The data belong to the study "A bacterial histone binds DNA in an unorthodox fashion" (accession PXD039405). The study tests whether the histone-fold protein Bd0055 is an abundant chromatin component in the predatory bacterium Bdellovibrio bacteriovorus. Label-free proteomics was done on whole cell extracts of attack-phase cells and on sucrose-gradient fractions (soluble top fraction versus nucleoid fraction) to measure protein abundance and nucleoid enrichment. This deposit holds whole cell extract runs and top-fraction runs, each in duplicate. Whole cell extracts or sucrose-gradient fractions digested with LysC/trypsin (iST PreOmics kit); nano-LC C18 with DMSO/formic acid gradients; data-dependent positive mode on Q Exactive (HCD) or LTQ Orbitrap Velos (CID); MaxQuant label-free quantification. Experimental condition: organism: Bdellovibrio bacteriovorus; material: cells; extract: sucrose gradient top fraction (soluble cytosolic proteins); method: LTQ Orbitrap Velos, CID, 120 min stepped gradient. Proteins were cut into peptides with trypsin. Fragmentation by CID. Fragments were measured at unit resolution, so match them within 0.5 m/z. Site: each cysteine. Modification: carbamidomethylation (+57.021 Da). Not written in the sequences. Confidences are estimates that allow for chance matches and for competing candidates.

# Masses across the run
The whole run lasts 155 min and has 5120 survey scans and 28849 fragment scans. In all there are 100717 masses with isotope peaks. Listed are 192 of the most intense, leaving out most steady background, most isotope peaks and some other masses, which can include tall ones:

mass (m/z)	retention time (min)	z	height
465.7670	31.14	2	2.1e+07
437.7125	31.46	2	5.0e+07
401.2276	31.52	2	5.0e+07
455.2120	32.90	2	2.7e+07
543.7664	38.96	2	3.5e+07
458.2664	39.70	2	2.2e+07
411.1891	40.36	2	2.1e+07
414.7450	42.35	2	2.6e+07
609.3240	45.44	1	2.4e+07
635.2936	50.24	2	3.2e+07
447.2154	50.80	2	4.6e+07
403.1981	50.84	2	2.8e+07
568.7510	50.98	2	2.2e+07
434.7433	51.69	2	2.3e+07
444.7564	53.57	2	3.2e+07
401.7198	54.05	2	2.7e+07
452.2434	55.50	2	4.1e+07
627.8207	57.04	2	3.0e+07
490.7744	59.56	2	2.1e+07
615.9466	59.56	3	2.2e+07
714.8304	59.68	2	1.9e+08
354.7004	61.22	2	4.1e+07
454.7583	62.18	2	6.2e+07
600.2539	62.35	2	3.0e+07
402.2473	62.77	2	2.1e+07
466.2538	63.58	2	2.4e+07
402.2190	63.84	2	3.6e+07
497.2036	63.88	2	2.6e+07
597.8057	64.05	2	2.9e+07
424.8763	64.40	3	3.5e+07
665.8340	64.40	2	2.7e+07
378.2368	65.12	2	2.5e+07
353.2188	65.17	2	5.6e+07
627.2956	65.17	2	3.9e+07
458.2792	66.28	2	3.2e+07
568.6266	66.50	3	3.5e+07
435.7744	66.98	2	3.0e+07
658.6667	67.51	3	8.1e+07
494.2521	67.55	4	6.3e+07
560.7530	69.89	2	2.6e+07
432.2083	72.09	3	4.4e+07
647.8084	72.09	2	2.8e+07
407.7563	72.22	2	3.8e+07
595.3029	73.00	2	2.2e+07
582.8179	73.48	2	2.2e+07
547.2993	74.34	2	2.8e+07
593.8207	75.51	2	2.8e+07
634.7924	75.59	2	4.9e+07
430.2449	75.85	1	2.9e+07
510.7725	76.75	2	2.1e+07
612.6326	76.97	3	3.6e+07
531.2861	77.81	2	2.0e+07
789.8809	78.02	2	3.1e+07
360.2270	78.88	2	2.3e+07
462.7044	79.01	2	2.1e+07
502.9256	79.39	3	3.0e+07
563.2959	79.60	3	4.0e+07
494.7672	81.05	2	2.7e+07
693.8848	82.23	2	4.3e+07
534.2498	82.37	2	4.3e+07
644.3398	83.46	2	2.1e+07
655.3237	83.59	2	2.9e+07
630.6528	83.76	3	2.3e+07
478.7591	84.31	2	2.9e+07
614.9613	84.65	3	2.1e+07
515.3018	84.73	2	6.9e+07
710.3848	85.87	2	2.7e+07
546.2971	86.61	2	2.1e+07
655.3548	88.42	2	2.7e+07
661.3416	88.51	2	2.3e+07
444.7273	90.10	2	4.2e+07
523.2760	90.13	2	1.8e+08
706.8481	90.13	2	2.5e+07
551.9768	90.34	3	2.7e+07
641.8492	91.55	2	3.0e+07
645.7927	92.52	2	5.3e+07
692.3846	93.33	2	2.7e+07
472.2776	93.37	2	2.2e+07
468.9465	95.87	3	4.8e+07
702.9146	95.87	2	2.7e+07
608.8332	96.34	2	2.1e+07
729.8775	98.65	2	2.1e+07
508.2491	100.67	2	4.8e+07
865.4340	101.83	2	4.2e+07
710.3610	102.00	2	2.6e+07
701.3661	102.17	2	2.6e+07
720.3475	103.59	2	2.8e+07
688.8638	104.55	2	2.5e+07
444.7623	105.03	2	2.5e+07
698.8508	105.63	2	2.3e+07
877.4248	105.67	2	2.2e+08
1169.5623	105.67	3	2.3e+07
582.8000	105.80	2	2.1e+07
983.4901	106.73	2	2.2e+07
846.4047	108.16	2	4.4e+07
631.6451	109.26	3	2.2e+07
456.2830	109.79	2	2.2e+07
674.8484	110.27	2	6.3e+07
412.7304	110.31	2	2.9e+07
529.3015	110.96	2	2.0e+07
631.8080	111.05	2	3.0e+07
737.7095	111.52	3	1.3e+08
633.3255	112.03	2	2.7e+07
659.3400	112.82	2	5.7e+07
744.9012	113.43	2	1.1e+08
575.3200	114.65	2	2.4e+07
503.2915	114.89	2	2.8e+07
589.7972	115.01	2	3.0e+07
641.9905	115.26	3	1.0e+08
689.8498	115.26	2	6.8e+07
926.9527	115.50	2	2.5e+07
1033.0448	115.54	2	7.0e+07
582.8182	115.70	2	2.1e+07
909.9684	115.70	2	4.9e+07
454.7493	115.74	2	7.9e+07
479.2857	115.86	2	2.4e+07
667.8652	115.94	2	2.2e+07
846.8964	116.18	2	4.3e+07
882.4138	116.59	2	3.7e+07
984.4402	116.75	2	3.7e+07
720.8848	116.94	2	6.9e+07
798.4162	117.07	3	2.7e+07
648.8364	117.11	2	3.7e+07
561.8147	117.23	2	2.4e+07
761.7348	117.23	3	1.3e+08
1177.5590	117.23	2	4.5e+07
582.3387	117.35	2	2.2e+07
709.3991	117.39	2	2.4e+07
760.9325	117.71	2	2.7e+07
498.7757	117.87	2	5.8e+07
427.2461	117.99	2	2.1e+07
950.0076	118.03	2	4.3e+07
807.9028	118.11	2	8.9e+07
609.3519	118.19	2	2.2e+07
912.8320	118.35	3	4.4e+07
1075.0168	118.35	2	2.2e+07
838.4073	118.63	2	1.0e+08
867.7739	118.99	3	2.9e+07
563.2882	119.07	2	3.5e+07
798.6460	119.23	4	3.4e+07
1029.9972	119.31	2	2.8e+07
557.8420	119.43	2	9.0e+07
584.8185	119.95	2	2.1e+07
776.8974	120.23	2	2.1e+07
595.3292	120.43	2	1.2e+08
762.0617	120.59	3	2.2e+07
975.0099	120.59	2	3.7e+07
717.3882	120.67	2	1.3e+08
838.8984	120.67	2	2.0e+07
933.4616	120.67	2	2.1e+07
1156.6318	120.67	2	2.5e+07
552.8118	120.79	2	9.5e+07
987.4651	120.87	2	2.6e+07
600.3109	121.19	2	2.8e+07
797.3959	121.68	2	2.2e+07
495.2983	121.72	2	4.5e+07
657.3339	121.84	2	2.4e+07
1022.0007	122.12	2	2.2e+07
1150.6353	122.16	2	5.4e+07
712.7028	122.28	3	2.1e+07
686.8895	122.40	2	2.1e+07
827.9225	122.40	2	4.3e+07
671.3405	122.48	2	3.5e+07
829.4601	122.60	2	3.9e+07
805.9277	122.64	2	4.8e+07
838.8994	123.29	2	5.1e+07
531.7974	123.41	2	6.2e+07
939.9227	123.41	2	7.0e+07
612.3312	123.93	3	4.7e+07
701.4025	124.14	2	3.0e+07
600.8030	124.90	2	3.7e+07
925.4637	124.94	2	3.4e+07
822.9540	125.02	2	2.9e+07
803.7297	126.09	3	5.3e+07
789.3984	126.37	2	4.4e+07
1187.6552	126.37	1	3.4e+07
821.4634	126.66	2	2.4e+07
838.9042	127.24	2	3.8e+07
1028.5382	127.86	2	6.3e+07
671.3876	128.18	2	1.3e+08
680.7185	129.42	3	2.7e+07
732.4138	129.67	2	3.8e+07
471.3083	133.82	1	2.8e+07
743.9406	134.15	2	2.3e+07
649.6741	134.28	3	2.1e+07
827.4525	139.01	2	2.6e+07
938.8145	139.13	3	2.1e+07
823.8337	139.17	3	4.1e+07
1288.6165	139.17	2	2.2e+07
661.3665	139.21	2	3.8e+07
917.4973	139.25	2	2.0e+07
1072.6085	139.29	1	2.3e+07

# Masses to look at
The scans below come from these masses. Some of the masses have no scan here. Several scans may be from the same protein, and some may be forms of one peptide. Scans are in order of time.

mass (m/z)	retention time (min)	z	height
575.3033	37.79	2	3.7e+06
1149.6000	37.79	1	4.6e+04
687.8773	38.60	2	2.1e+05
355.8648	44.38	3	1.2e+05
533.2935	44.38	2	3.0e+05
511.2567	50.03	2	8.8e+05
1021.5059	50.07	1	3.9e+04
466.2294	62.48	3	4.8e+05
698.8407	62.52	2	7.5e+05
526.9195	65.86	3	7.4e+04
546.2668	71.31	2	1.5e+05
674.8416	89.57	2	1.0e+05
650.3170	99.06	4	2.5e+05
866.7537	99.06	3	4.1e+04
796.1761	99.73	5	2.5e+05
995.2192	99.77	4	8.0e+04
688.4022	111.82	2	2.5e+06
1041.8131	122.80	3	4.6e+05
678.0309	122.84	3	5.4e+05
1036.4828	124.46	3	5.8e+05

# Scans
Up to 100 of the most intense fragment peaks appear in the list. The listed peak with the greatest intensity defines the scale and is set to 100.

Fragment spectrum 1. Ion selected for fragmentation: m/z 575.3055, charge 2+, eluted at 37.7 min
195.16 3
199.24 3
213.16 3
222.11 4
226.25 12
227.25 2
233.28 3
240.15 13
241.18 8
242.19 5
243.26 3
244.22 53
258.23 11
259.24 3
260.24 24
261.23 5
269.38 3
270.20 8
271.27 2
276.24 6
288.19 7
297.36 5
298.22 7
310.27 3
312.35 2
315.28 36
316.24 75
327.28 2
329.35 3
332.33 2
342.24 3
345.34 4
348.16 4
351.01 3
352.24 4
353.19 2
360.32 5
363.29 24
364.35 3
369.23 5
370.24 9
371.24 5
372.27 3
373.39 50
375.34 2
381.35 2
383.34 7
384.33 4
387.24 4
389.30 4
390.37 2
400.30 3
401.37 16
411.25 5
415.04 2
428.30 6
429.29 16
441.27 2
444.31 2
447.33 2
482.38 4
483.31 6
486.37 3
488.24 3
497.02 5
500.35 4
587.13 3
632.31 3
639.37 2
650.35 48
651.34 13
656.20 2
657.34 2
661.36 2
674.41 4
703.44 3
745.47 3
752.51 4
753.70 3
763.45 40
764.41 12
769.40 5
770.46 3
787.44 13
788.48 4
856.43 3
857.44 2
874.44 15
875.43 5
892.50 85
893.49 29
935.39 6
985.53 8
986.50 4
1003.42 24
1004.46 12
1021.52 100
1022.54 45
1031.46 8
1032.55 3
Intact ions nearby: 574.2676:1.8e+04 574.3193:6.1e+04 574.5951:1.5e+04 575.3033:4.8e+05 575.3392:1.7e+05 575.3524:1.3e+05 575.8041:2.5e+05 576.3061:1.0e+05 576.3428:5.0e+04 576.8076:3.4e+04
Peak assignments:
240.15: b(2)-H2O
258.23: b(2)
276.24: y(2)
363.29: y(3)
364.35: y(3)+i
369.23: b(3)-H2O
370.24: b(3)-NH3
373.39: y(7)-H2O^2
387.24: b(3)
483.31: b(4)-NH3
500.35: b(4)
632.31: y(6)-H2O
650.35: y(6)
651.34: y(6)+i
657.34: b(6)-NH3
674.41: b(6)
745.47: y(7)-H2O
763.45: y(7)
764.41: y(7)+i
769.40: b(7)-H2O
787.44: b(7)
788.48: b(7)+i
856.43: b(8)-H2O
874.44: b(8)
892.50: y(8)
893.49: y(8)+i
985.53: b(9)-H2O
1003.42: b(9)
1021.52: y(9)
1022.54: y(9)+i
Hits:
- KEELSSISEK	confident, 99%
From: Glycine--tRNA ligase (glyQS, Q6MNT9)

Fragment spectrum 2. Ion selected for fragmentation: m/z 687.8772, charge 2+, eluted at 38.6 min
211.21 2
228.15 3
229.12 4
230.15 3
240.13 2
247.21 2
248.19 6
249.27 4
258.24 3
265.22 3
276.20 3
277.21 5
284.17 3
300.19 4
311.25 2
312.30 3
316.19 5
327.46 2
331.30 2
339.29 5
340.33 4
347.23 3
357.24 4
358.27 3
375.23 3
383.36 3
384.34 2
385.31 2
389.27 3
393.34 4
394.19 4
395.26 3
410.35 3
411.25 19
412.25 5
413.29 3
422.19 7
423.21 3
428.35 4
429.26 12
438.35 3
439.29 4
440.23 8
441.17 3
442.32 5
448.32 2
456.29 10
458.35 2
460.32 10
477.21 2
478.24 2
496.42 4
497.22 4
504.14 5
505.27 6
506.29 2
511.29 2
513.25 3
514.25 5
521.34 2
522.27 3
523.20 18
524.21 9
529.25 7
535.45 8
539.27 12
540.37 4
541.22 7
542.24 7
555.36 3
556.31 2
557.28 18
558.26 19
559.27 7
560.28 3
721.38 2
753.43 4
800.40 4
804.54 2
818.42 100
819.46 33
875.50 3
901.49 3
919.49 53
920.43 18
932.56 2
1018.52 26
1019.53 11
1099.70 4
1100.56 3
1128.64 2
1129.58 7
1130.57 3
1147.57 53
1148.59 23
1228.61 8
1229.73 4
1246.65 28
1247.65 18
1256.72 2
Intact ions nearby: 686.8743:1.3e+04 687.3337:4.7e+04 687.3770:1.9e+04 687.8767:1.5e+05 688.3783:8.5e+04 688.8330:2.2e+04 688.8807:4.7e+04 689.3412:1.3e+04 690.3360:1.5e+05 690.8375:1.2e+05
Peak assignments:
211.21: b(2)-NH3
228.15: b(2)
276.20: y(2)
339.29: b(3)-H2O
347.23: y(3)
357.24: b(3)
428.35: a(4)
438.35: b(4)-H2O
439.29: b(4)-NH3
448.32: y(4)
456.29: b(4)
460.32: y(9)^2
529.25: a(5)
535.45: y(5)
539.27: b(5)-H2O
557.28: b(5)
721.38: y(7)
753.43: b(7)
800.40: y(8)-H2O
818.42: y(8)
819.46: y(8)+i
901.49: y(9)-H2O
919.49: y(9)
920.43: y(9)+i
1018.52: y(10)
1019.53: y(10)+i
1099.70: b(11)
1100.56: b(11)+i
1129.58: y(11)-H2O
1147.57: y(11)
1148.59: y(11)+i
1246.65: y(12)
1247.65: y(12)+i
Hits:
- KVEVTPVSSTAEK	confident, 99%
From: DEAD-box ATP-dependent RNA helicase RhpA (rhlE, Q6MR64)

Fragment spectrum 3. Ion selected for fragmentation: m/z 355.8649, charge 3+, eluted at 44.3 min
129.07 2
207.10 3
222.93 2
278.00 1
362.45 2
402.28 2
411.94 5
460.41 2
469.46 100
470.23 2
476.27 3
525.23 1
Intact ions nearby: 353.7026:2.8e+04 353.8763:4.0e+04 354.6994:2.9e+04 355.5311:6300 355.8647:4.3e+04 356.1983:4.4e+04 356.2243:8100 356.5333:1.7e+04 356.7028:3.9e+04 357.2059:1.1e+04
Peak assignments:
129.07: b(2)
402.28: y(3)
411.94: y(7)^2
460.41: y(8)-H2O^2
469.46: y(8)^2
Hits:
- GADVHLAQVR	probable, 90%
From: Lipoprotein (Bd3118, Q6MIN5)

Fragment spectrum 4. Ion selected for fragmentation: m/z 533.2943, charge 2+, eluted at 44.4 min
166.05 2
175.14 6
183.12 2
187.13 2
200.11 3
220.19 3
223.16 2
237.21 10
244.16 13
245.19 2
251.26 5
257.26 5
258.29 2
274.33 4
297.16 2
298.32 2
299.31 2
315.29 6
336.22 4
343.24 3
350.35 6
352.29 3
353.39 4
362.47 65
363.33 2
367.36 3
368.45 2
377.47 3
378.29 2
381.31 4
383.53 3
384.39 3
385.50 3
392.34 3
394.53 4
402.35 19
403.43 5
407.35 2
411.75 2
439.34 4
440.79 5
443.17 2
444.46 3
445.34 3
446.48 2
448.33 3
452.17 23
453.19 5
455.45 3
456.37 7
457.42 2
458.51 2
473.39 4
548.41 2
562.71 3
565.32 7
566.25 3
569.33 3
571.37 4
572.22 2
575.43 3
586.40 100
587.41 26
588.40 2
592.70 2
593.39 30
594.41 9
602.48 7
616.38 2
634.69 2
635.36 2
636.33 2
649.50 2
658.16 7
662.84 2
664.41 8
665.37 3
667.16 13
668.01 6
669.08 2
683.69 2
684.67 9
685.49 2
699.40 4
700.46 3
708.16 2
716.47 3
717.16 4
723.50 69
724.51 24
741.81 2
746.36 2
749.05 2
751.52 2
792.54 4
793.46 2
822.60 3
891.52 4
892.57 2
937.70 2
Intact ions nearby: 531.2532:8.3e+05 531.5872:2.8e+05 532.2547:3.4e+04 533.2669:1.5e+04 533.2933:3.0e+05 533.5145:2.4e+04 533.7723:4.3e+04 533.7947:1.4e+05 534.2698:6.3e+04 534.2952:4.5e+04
Peak assignments:
175.14: y(1)
244.16: b(3)
257.26: y(2)-NH3
274.33: y(2)
315.29: a(4)
343.24: b(4)
362.47: y(6)^2
402.35: y(3)
403.43: y(3)+i
456.37: y(4)-NH3
457.42: y(4)-NH3+i
473.39: y(4)
575.43: b(6)-H2O
586.40: y(5)
587.41: y(5)+i
593.39: b(6)
594.41: b(6)+i
664.41: b(7)
665.37: b(7)+i
723.50: y(6)
724.51: y(6)+i
792.54: b(8)
793.46: b(8)+i
822.60: y(7)
891.52: b(9)
892.57: b(9)+i
Hits:
- GADVHLAQVR	confident, 99%
From: Lipoprotein (Bd3118, Q6MIN5)

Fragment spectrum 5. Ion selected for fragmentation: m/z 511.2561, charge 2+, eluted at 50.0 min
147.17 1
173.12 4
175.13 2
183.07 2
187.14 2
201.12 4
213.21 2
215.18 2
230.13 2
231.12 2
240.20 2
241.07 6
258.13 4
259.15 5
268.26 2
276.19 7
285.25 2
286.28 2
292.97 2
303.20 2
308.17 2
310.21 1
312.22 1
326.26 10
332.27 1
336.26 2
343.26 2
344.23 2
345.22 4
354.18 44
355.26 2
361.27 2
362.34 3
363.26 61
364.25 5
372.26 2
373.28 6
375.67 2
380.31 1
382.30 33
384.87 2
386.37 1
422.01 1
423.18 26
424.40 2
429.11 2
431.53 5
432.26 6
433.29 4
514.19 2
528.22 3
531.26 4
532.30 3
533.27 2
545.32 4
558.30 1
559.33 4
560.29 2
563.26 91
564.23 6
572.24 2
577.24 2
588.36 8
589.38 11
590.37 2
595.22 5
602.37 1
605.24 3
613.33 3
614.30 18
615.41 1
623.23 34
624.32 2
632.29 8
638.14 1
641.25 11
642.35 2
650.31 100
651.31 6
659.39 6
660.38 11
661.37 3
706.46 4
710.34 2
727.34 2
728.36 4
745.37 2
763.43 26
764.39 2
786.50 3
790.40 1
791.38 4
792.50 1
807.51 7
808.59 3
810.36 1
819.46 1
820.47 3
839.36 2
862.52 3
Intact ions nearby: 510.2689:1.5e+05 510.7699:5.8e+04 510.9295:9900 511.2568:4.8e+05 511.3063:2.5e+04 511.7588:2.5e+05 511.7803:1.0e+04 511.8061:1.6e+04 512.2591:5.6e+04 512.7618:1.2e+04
Relative to scan 1, this peptide measures about 128.10 Da lighter. The peaks in common include scan 1's y(2), y(3), y(6) and y(7). Moved by the same mass: that scan's b(4) to 372.26 (b(3) here), b(7) to 659.39 (b(6) here).
Peak assignments:
231.12: a(2)
241.07: b(2)-H2O
276.19: y(2)
345.22: y(3)-H2O
354.18: b(3)-H2O
355.26: b(3)-H2O+i
363.26: y(3)
364.25: y(3)+i
372.26: b(3)
382.30: y(7)^2
528.22: b(5)-H2O
545.32: y(5)-H2O
563.26: y(5)
564.23: y(5)+i
632.29: y(6)-H2O
641.25: b(6)-H2O
642.35: b(6)-H2O+i
650.31: y(6)
651.31: y(6)+i
659.39: b(6)
728.36: b(7)-H2O
763.43: y(7)
764.39: y(7)+i
Hits:
- EELSSISEK	confident, 99%
From: Glycine--tRNA ligase (glyQS, Q6MNT9)

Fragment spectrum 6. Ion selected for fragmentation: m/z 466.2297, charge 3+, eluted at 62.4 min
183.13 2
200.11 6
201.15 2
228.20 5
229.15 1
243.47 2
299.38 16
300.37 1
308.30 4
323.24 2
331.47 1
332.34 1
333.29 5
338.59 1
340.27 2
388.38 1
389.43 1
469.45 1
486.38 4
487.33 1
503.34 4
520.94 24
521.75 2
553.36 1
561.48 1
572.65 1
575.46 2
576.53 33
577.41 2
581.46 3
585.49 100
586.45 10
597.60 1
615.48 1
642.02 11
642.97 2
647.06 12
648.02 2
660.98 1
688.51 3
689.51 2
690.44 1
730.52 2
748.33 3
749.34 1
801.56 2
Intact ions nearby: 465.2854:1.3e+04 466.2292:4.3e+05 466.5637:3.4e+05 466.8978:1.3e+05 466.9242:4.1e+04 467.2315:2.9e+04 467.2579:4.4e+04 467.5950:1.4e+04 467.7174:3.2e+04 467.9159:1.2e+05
Peak assignments:
228.20: b(2)
299.38: y(5)-H2O^2
308.30: y(5)^2
486.38: y(4)
487.33: y(4)+i
503.34: b(4)-NH3
520.94: y(8)^2
576.53: y(9)-H2O^2
585.49: y(9)^2
642.02: y(10)^2
Hits:
- NLEYFDEPNKK	confident, 99%
From: Glycine--tRNA ligase (glyQS, Q6MNT9)

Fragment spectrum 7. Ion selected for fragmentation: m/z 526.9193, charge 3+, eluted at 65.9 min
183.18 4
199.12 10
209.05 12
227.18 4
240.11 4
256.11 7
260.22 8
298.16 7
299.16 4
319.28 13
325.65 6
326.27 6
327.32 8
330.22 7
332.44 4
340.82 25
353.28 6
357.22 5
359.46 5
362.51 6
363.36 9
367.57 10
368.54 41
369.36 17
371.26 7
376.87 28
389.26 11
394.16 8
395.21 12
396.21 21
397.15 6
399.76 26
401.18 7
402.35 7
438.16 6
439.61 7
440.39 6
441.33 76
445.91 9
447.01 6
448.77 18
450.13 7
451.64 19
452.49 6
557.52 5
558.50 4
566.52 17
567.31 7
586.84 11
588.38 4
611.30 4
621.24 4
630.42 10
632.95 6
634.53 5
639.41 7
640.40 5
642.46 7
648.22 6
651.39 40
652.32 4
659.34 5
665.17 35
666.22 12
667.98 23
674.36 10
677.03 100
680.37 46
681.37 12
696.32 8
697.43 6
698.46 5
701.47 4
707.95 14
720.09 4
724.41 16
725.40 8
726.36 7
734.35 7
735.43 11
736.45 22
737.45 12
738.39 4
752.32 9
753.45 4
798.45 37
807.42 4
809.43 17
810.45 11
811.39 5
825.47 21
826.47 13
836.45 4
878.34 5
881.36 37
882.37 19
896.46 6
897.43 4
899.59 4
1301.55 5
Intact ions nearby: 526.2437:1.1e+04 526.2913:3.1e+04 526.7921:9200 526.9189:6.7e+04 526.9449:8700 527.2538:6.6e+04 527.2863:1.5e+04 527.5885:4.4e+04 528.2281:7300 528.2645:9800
Peak assignments:
199.12: a(2)
209.05: b(2)-H2O
227.18: b(2)
256.11: a(3)
260.22: y(2)
340.82: y(5)^2
371.26: y(3)-H2O
376.87: b(7)-H2O^2
389.26: y(3)
396.21: y(6)-H2O^2
441.33: b(8)-H2O^2
448.77: y(7)^2
451.64: y(11)^3
586.84: b(10)-H2O^2
651.39: b(11)-H2O^2
667.98: y(11)-H2O^2
677.03: y(11)^2
680.37: y(5)
681.37: y(5)+i
707.95: b(12)-H2O^2
752.32: b(7)-H2O
753.45: b(7)-H2O+i
809.43: y(6)
810.45: y(6)+i
881.36: b(8)-H2O
882.37: b(8)-H2O+i
896.46: y(7)
897.43: y(7)+i
899.59: b(8)
1301.55: b(11)-H2O
Hits:
- EPGYHVSEYQEIK	probable, 95%
From: Lipoprotein (Bd3118, Q6MIN5)

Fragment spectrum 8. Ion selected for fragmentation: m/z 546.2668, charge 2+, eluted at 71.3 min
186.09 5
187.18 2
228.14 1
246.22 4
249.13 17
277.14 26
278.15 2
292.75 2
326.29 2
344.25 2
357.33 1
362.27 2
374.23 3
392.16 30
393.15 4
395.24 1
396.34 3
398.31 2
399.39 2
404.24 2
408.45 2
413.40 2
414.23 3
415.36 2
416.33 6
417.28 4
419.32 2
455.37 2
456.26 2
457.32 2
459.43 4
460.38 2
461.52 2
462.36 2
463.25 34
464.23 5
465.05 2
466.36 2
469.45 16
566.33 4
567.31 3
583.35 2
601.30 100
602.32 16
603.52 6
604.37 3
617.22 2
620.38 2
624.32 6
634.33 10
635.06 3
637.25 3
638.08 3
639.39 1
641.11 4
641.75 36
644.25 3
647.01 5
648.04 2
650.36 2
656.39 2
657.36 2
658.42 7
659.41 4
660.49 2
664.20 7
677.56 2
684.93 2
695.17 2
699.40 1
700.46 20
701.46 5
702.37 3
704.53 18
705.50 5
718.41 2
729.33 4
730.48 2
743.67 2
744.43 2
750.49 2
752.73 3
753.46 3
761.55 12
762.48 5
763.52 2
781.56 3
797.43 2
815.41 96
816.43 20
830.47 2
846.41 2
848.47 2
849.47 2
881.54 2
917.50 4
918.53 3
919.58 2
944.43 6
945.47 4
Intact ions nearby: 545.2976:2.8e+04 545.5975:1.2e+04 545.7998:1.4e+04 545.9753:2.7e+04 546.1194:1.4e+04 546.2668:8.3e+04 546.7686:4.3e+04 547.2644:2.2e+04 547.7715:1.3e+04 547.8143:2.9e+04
Peak assignments:
246.22: y(2)
249.13: a(2)
277.14: b(2)
374.23: b(3)-H2O
392.16: b(3)
393.15: b(3)+i
463.25: a(4)
583.35: y(5)-H2O
601.30: y(5)
602.32: y(5)+i
700.46: y(6)
701.46: y(6)+i
815.41: y(7)
816.43: y(7)+i
846.41: b(7)
944.43: y(8)
945.47: b(8)
Hits:
- FEDVPEEVK	confident, 99%
From: Lipoprotein (Bd3118, Q6MIN5)

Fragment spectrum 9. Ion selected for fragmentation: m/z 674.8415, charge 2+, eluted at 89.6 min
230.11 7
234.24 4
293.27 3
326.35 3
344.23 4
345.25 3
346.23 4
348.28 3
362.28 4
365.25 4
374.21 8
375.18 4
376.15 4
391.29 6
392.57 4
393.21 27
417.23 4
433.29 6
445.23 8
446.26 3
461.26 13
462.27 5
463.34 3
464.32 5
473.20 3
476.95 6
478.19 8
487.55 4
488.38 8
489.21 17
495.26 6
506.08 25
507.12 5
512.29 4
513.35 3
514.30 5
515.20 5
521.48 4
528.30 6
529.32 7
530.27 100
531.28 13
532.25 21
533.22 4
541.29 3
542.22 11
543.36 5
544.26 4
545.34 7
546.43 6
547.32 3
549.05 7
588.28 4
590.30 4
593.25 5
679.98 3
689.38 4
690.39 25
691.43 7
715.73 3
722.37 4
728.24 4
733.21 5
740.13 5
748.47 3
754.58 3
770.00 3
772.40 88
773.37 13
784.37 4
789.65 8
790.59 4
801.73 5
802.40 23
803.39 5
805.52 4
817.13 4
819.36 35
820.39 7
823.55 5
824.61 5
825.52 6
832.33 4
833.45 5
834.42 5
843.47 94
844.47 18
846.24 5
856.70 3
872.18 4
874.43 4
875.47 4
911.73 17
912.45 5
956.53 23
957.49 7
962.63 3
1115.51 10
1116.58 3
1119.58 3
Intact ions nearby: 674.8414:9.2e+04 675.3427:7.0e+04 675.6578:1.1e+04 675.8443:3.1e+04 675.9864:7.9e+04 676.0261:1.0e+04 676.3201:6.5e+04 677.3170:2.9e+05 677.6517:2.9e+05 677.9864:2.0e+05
Peak assignments:
230.11: b(2)
234.24: y(2)
362.28: y(3)
393.21: b(3)
433.29: y(4)
478.19: a(4)
489.21: b(4)-NH3
506.08: b(4)
507.12: b(4)+i
512.29: y(5)-H2O
530.27: y(5)
531.28: y(5)+i
690.39: b(6)
691.43: b(6)+i
772.40: y(7)
773.37: y(7)+i
802.40: b(7)-NH3
803.39: b(7)-NH3+i
819.36: b(7)
820.39: b(7)+i
825.52: y(8)-H2O
843.47: y(8)
844.47: y(8)+i
956.53: y(9)
957.49: y(9)+i
1115.51: b(10)
1116.58: b(10)+i
1119.58: y(10)
Hits:
- DNYLAIEPAQSK	confident, 99%
From: Putative secreted protein (Bd3024, Q6MIX1)

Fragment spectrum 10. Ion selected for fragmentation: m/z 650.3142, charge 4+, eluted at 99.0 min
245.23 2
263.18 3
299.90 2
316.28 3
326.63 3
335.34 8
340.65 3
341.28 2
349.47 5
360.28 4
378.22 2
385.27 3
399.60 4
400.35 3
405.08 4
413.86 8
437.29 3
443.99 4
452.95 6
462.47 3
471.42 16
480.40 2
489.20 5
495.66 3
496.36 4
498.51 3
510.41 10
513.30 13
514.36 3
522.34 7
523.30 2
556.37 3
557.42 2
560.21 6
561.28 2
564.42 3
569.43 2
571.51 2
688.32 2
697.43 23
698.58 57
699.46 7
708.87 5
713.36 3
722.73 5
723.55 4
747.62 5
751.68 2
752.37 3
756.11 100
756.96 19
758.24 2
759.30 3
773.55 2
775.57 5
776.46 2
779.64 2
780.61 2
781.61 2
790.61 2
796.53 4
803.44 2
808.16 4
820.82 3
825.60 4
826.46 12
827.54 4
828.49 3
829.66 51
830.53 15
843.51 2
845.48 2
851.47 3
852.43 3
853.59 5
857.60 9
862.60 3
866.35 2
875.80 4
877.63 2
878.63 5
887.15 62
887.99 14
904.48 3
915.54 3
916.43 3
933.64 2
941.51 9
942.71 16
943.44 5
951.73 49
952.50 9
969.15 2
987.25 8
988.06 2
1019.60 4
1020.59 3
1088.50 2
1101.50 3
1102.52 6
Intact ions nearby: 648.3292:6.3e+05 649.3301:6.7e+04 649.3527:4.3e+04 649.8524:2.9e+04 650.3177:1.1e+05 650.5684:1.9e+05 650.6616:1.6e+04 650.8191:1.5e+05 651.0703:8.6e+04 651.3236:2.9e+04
Peak assignments:
360.28: y(3)
385.27: b(3)
413.86: b(7)^2
471.42: b(8)^2
510.41: y(9)^2
513.30: b(4)
514.36: b(4)+i
697.43: b(6)
698.58: y(12)^2
756.11: y(13)^2
826.46: b(7)
827.54: b(7)+i
829.66: y(14)^2
887.15: y(15)^2
904.48: y(8)
941.51: b(8)
942.71: y(16)-H2O^2
951.73: y(16)^2
1019.60: y(9)
1020.59: y(9)+i
1088.50: b(9)
Hits:
- LRDQLAEDFDVNYDESQSIGKR	confident, 99%
From: Glycine--tRNA ligase (glyQS, Q6MNT9)

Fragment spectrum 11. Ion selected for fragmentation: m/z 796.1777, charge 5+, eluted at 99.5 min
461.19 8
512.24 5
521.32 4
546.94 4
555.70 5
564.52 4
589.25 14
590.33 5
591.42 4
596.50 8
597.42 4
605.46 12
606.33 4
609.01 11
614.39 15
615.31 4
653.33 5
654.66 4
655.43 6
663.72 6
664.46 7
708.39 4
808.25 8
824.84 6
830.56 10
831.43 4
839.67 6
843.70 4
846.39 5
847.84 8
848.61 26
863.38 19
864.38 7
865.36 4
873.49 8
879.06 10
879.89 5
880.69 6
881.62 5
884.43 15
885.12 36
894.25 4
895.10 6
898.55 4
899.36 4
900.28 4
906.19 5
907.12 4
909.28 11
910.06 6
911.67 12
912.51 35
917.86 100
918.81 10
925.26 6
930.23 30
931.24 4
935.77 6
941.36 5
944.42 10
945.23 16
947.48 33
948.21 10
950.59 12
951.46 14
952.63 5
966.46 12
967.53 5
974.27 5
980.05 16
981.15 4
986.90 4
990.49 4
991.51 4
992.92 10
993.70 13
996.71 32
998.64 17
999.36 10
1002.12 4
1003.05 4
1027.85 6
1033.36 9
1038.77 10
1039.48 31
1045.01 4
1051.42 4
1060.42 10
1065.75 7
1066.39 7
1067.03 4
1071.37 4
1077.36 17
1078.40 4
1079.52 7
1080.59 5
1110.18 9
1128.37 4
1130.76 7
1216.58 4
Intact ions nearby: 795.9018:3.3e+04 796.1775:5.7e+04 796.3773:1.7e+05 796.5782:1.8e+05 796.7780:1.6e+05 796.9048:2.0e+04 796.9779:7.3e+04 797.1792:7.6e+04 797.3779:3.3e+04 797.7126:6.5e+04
Peak assignments:
461.19: y(4)
589.25: y(5)
590.33: y(5)+i
614.39: b(12)^2
653.33: b(6)
863.38: y(7)
864.38: y(7)+i
909.28: b(25)^3
917.86: y(23)^3
947.48: b(26)^3
950.59: y(24)^3
966.46: b(9)-H2O
967.53: b(9)-H2O+i
998.64: y(26)^3
1110.18: y(19)^2
1128.37: b(11)
Hits:
- THM(+15.99)GPLEDSGSVVYLRPETAQGHFVNFQNCQQASR	confident, 99%
From: Glycine--tRNA ligase (glyQS, Q6MNT9)

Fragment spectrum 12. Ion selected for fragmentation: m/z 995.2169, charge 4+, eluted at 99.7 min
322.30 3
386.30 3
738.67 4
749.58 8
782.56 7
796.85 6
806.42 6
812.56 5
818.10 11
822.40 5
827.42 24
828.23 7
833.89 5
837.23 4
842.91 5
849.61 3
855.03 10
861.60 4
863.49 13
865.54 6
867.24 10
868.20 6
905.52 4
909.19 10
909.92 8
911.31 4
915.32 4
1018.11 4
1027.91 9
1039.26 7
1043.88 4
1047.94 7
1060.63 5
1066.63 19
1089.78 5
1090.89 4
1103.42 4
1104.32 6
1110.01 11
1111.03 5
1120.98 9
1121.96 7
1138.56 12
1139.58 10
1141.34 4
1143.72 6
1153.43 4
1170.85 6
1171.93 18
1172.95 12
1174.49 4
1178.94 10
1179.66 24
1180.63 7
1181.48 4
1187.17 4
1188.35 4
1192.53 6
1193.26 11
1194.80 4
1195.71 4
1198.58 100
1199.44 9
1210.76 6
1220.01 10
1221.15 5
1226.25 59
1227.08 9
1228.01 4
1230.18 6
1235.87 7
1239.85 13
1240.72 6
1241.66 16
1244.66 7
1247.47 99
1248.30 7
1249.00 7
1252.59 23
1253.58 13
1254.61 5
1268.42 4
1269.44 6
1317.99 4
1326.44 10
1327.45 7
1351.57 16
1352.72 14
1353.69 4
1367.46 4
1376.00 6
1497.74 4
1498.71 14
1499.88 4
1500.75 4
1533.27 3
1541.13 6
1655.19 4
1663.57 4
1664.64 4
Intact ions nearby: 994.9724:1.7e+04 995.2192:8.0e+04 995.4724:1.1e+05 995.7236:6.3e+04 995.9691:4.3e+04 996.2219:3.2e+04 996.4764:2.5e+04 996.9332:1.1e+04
Peak assignments:
386.30: b(3)
827.42: b(23)^3
863.49: y(7)
1027.91: y(27)^3
1138.56: y(9)
1139.58: y(9)+i
1143.72: b(21)^2
1171.93: b(22)^2
1179.66: y(20)-H2O^2 or y(31)^3
1198.58: y(32)^3
1239.85: b(33)^3
1247.47: y(33)^3
1252.59: y(10)
1253.58: y(10)+i
1326.44: y(22)^2 or b(13)
1351.57: y(11)
1352.72: y(11)+i
1497.74: y(26)^2
1498.71: y(12)
1499.88: y(12)+i
Hits:
- THM(+15.99)GPLEDSGSVVYLRPETAQ(+0.98)GHFVNFQNCQQASR	unlikely, 15%
- THM(+15.99)GPLEDSGSVVYLRPETAQGHFVNFQNCQQASR isolated at M+1	unlikely, 10%
- THM(+15.99)GPLEDSGSVVYLRPETAQGHFVN(+0.98)FQNCQQASR	unlikely, 5%
From: Glycine--tRNA ligase (glyQS, Q6MNT9), if the peptide is right

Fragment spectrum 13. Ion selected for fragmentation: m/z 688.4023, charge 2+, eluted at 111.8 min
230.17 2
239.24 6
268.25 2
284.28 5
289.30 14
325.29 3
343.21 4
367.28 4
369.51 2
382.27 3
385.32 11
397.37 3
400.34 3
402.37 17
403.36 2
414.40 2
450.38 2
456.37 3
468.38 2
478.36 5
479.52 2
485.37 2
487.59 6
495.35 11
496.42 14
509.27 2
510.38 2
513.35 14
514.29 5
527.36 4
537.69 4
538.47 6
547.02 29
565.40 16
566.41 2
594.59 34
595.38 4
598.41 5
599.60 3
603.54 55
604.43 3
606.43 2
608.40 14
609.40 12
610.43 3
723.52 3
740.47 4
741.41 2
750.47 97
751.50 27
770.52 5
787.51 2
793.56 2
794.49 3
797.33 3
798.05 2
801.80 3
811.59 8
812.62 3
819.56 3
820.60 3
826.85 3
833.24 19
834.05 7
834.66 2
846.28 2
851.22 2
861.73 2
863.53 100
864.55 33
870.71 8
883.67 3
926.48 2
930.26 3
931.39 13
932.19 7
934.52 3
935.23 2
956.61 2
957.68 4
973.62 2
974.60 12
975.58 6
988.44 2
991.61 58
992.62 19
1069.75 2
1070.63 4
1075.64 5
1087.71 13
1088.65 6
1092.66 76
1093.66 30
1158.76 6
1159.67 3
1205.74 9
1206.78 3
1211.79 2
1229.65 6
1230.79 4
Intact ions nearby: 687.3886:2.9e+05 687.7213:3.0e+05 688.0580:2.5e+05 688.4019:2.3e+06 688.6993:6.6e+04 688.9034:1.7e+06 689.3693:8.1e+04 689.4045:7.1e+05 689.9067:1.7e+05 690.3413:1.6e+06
Peak assignments:
284.28: b(3)
289.30: y(3)
367.28: b(4)-H2O
385.32: b(4)
402.37: y(4)
403.36: y(4)+i
485.37: a(5)
495.35: b(5)-H2O
496.42: b(5)-NH3 or y(9)^2
513.35: b(5)
514.29: b(5)+i
547.02: y(10)^2
565.40: y(5)
566.41: y(5)+i
594.59: y(11)-H2O^2
598.41: a(6)
603.54: y(11)^2
608.40: b(6)-H2O
723.52: b(7)-NH3
740.47: b(7)
750.47: y(7)
751.50: y(7)+i
793.56: b(8)-H2O
794.49: b(8)-NH3
811.59: b(8)
812.62: b(8)+i
863.53: y(8)
864.55: y(8)+i
956.61: b(9)-H2O
973.62: y(9)-H2O
974.60: b(9)
975.58: b(9)+i
991.61: y(9)
992.62: y(9)+i
1069.75: b(10)-H2O
1070.63: b(10)-NH3
1075.64: y(10)-NH3
1087.71: b(10)
1088.65: b(10)+i
1092.66: y(10)
1093.66: y(10)+i
1158.76: b(11)
1159.67: b(11)+i
1205.74: y(11)
1206.78: y(11)+i
1211.79: b(12)-H2O
1229.65: b(12)
1230.79: b(12)+i
Hits:
- VAITQLNAYIAAK	confident, 99%
From: Glycine--tRNA ligase (glyQS, Q6MNT9)

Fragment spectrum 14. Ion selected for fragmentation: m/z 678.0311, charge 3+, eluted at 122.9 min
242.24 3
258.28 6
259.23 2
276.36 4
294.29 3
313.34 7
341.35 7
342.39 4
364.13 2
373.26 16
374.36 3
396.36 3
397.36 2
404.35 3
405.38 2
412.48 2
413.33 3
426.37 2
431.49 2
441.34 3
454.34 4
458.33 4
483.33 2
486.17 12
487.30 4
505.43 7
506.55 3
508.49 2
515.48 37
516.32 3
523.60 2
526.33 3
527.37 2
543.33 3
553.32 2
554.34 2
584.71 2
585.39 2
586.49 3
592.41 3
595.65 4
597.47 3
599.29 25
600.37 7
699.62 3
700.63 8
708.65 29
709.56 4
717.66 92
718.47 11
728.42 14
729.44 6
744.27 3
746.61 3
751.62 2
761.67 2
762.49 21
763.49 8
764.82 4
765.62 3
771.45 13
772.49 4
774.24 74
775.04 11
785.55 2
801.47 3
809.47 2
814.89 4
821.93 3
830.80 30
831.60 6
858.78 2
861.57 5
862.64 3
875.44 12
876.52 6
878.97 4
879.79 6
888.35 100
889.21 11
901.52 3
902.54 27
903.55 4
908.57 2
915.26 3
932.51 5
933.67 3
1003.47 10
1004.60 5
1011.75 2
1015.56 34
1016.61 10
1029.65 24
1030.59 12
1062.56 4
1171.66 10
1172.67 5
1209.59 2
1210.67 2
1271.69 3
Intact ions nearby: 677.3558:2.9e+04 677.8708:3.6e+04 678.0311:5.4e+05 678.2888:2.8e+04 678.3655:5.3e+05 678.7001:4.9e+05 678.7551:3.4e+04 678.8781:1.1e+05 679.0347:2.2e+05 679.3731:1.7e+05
Peak assignments:
258.28: b(2)
373.26: b(3)
374.36: b(3)+i
404.35: y(4)
486.17: b(4)
505.43: y(5)
506.55: y(5)+i
515.48: y(11)^2
599.29: b(5)
600.37: b(5)+i
708.65: y(14)-H2O^2
717.66: y(14)^2
728.42: b(6)
729.44: b(6)+i
762.49: y(8)
763.49: y(8)+i
774.24: y(15)^2
830.80: y(16)^2
861.57: y(9)
862.64: y(9)+i
875.44: b(7)
876.52: b(7)+i
888.35: y(17)^2
932.51: y(10)
933.67: y(10)+i
1003.47: b(8)
1004.60: b(8)+i
1029.65: y(11)
1030.59: y(11)+i
1171.66: b(10)
1172.67: b(10)+i
Hits:
- AWDLLEFKPAVEGATSLGK	confident, 99%
From: Lipoprotein (Bd3118, Q6MIN5)

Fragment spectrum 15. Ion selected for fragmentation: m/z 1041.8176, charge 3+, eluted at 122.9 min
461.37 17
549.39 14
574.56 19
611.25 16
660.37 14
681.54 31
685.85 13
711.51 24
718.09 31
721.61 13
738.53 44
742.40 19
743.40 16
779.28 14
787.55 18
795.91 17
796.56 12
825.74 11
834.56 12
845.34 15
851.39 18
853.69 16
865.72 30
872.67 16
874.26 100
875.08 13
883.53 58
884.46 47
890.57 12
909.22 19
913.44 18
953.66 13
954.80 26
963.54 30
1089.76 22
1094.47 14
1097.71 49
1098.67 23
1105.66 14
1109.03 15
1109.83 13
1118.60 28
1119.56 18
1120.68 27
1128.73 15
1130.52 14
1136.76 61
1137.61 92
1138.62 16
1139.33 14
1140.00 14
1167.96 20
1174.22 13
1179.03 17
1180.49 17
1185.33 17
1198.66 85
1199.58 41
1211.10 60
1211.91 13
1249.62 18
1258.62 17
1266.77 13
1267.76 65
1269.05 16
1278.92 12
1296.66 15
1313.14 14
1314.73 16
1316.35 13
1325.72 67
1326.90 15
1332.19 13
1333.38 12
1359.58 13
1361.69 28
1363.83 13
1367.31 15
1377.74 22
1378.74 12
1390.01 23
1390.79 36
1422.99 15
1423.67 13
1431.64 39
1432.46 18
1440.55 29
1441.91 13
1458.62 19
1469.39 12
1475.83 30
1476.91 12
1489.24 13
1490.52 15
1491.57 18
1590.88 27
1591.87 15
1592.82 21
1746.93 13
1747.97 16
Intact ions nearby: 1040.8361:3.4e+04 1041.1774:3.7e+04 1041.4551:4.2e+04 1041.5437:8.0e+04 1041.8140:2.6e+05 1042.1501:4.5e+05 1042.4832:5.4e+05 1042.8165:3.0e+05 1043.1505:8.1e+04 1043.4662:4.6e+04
Peak assignments:
461.37: y(4)
549.39: y(10)^2
574.56: y(5)
681.54: y(12)^2
711.51: y(6)
718.09: b(13)^2
738.53: y(13)^2
795.91: y(14)^2
851.39: b(7)
874.26: y(16)^2
883.53: y(8)
963.54: b(17)^2
1097.71: y(10)
1098.67: y(10)+i
1198.66: y(11)
1199.58: y(11)+i
1249.62: b(11)
1266.77: b(23)-H2O^2
1267.76: y(23)^2
1332.19: b(24)^2
1361.69: y(12)
1377.74: b(12)
1378.74: b(12)+i
1390.01: y(25)^2
1440.55: y(26)^2
1475.83: y(13)
1476.91: y(13)+i
1590.88: y(14)
1591.87: y(14)+i
1746.93: y(16)
1747.97: y(16)+i
Hits:
- M(+15.99)PTEDNFGEVLQGVDNYTVDGDHLSLNK	confident, 99%
From: DUF306 domain-containing protein (Bd2650, Q6MJW6)

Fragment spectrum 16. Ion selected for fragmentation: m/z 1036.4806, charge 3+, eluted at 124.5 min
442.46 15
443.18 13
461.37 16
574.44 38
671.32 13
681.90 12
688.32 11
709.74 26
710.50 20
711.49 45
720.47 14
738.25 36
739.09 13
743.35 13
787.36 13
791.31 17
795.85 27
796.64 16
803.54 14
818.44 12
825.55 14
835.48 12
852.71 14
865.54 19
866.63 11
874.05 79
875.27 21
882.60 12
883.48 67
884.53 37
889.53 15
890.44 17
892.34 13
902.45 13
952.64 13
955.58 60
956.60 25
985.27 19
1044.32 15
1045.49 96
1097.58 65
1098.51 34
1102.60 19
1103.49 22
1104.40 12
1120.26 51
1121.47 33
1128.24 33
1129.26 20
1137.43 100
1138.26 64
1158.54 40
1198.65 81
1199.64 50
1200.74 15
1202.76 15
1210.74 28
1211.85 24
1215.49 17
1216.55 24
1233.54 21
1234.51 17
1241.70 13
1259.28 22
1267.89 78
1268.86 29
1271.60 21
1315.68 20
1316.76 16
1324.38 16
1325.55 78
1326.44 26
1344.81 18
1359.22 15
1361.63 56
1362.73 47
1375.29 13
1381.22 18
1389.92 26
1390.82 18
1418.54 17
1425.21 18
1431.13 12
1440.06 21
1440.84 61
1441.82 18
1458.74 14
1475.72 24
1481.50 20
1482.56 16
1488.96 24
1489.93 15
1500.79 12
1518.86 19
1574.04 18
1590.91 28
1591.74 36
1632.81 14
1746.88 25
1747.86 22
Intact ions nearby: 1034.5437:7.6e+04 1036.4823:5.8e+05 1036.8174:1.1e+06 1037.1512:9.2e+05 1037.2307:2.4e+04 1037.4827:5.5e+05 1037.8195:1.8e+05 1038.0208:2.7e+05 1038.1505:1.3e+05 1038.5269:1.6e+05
Against scan 15, this peptide measures about 16.01 Da lighter. Shared peaks include scan 15's y(8), y(10), y(11), y(13), y(14), y(14)^2, y(25)^2 and y(26)^2. Shifted by that mass, divided by the ion's charge: scan 15's b(7) to 835.48, b(11) to 1233.54, b(17)^2 to 955.58, b(24)^2 to 1324.38.
Peak assignments:
442.46: y(8)^2
461.37: y(4)
574.44: y(5)
688.32: b(6)
711.49: y(6)
795.85: y(14)^2
835.48: b(7)
874.05: y(16)^2 or b(16)^2
883.48: y(8)
884.53: y(8)+i
892.34: b(8)
955.58: b(17)^2
1044.32: y(19)^2
1097.58: y(10)
1098.51: y(10)+i
1103.49: b(10)-NH3
1104.40: b(10)-NH3+i
1120.26: b(10)
1137.43: y(21)^2
1198.65: y(11)
1199.64: y(11)+i
1210.74: y(22)^2
1215.49: b(11)-H2O
1216.55: b(11)-NH3
1233.54: b(11)
1234.51: b(11)+i
1267.89: y(23)^2 or b(23)^2
1324.38: b(24)^2
1325.55: y(24)^2
1361.63: y(12) or b(12)
1389.92: y(25)^2
1418.54: b(13)
1440.06: y(26)^2
1458.74: y(13)-NH3
1475.72: y(13)
1481.50: b(27)^2
1488.96: y(27)^2
1590.91: y(14)
1632.81: b(15)
1746.88: y(16) or b(16)
Hits:
- MPTEDNFGEVLQGVDNYTVDGDHLSLNK	confident, 99%
From: DUF306 domain-containing protein (Bd2650, Q6MJW6)

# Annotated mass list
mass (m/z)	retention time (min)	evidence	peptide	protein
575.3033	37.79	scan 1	KEELSSISEK	glyQS
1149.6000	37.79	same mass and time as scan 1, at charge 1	KEELSSISEK	glyQS
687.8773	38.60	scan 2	KVEVTPVSSTAEK	rhlE
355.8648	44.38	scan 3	GADVHLAQVR	Lipoprotein (Q6MIN5)
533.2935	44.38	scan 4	GADVHLAQVR	Lipoprotein (Q6MIN5)
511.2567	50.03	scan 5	EELSSISEK	glyQS
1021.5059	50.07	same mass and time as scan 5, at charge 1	EELSSISEK	glyQS
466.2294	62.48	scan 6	NLEYFDEPNKK	glyQS
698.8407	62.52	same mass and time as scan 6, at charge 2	NLEYFDEPNKK	glyQS
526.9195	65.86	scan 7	EPGYHVSEYQEIK	Lipoprotein (Q6MIN5)
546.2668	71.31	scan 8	FEDVPEEVK	Lipoprotein (Q6MIN5)
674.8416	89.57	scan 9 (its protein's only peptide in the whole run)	DNYLAIEPAQSK	Putative secreted protein (Q6MIX1) (rests on one peptide)
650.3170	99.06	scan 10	LRDQLAEDFDVNYDESQSIGKR	glyQS
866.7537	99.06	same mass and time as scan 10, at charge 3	LRDQLAEDFDVNYDESQSIGKR	glyQS
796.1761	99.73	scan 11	THM(+15.99)GPLEDSGSVVYLRPETAQGHFVNFQNCQQASR	glyQS
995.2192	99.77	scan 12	THM(+15.99)GPLEDSGSVVYLRPETAQ(+0.98)GHFVNFQNCQQASR (only a guess)	glyQS, if the peptide is right
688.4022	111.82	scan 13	VAITQLNAYIAAK	glyQS
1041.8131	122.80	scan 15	M(+15.99)PTEDNFGEVLQGVDNYTVDGDHLSLNK	DUF306 domain-containing protein (Q6MJW6)
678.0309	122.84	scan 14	AWDLLEFKPAVEGATSLGK	Lipoprotein (Q6MIN5)
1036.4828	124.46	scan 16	MPTEDNFGEVLQGVDNYTVDGDHLSLNK	DUF306 domain-containing protein (Q6MJW6)

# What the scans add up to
- Scans 1, 5, 6, 10, 11 and 13: 6 peptides of Glycine--tRNA ligase (glyQS, Q6MNT9). These scans cover residues 134-168, 287-297, 359-390 and 428-440 of its 446 residues. Scan 12 may belong here too.
- Scans 3, 4, 7, 8 and 14: 4 peptides of Lipoprotein (Bd3118, Q6MIN5). These scans cover residues 23-44, 49-67 and 195-204 of its 218 residues.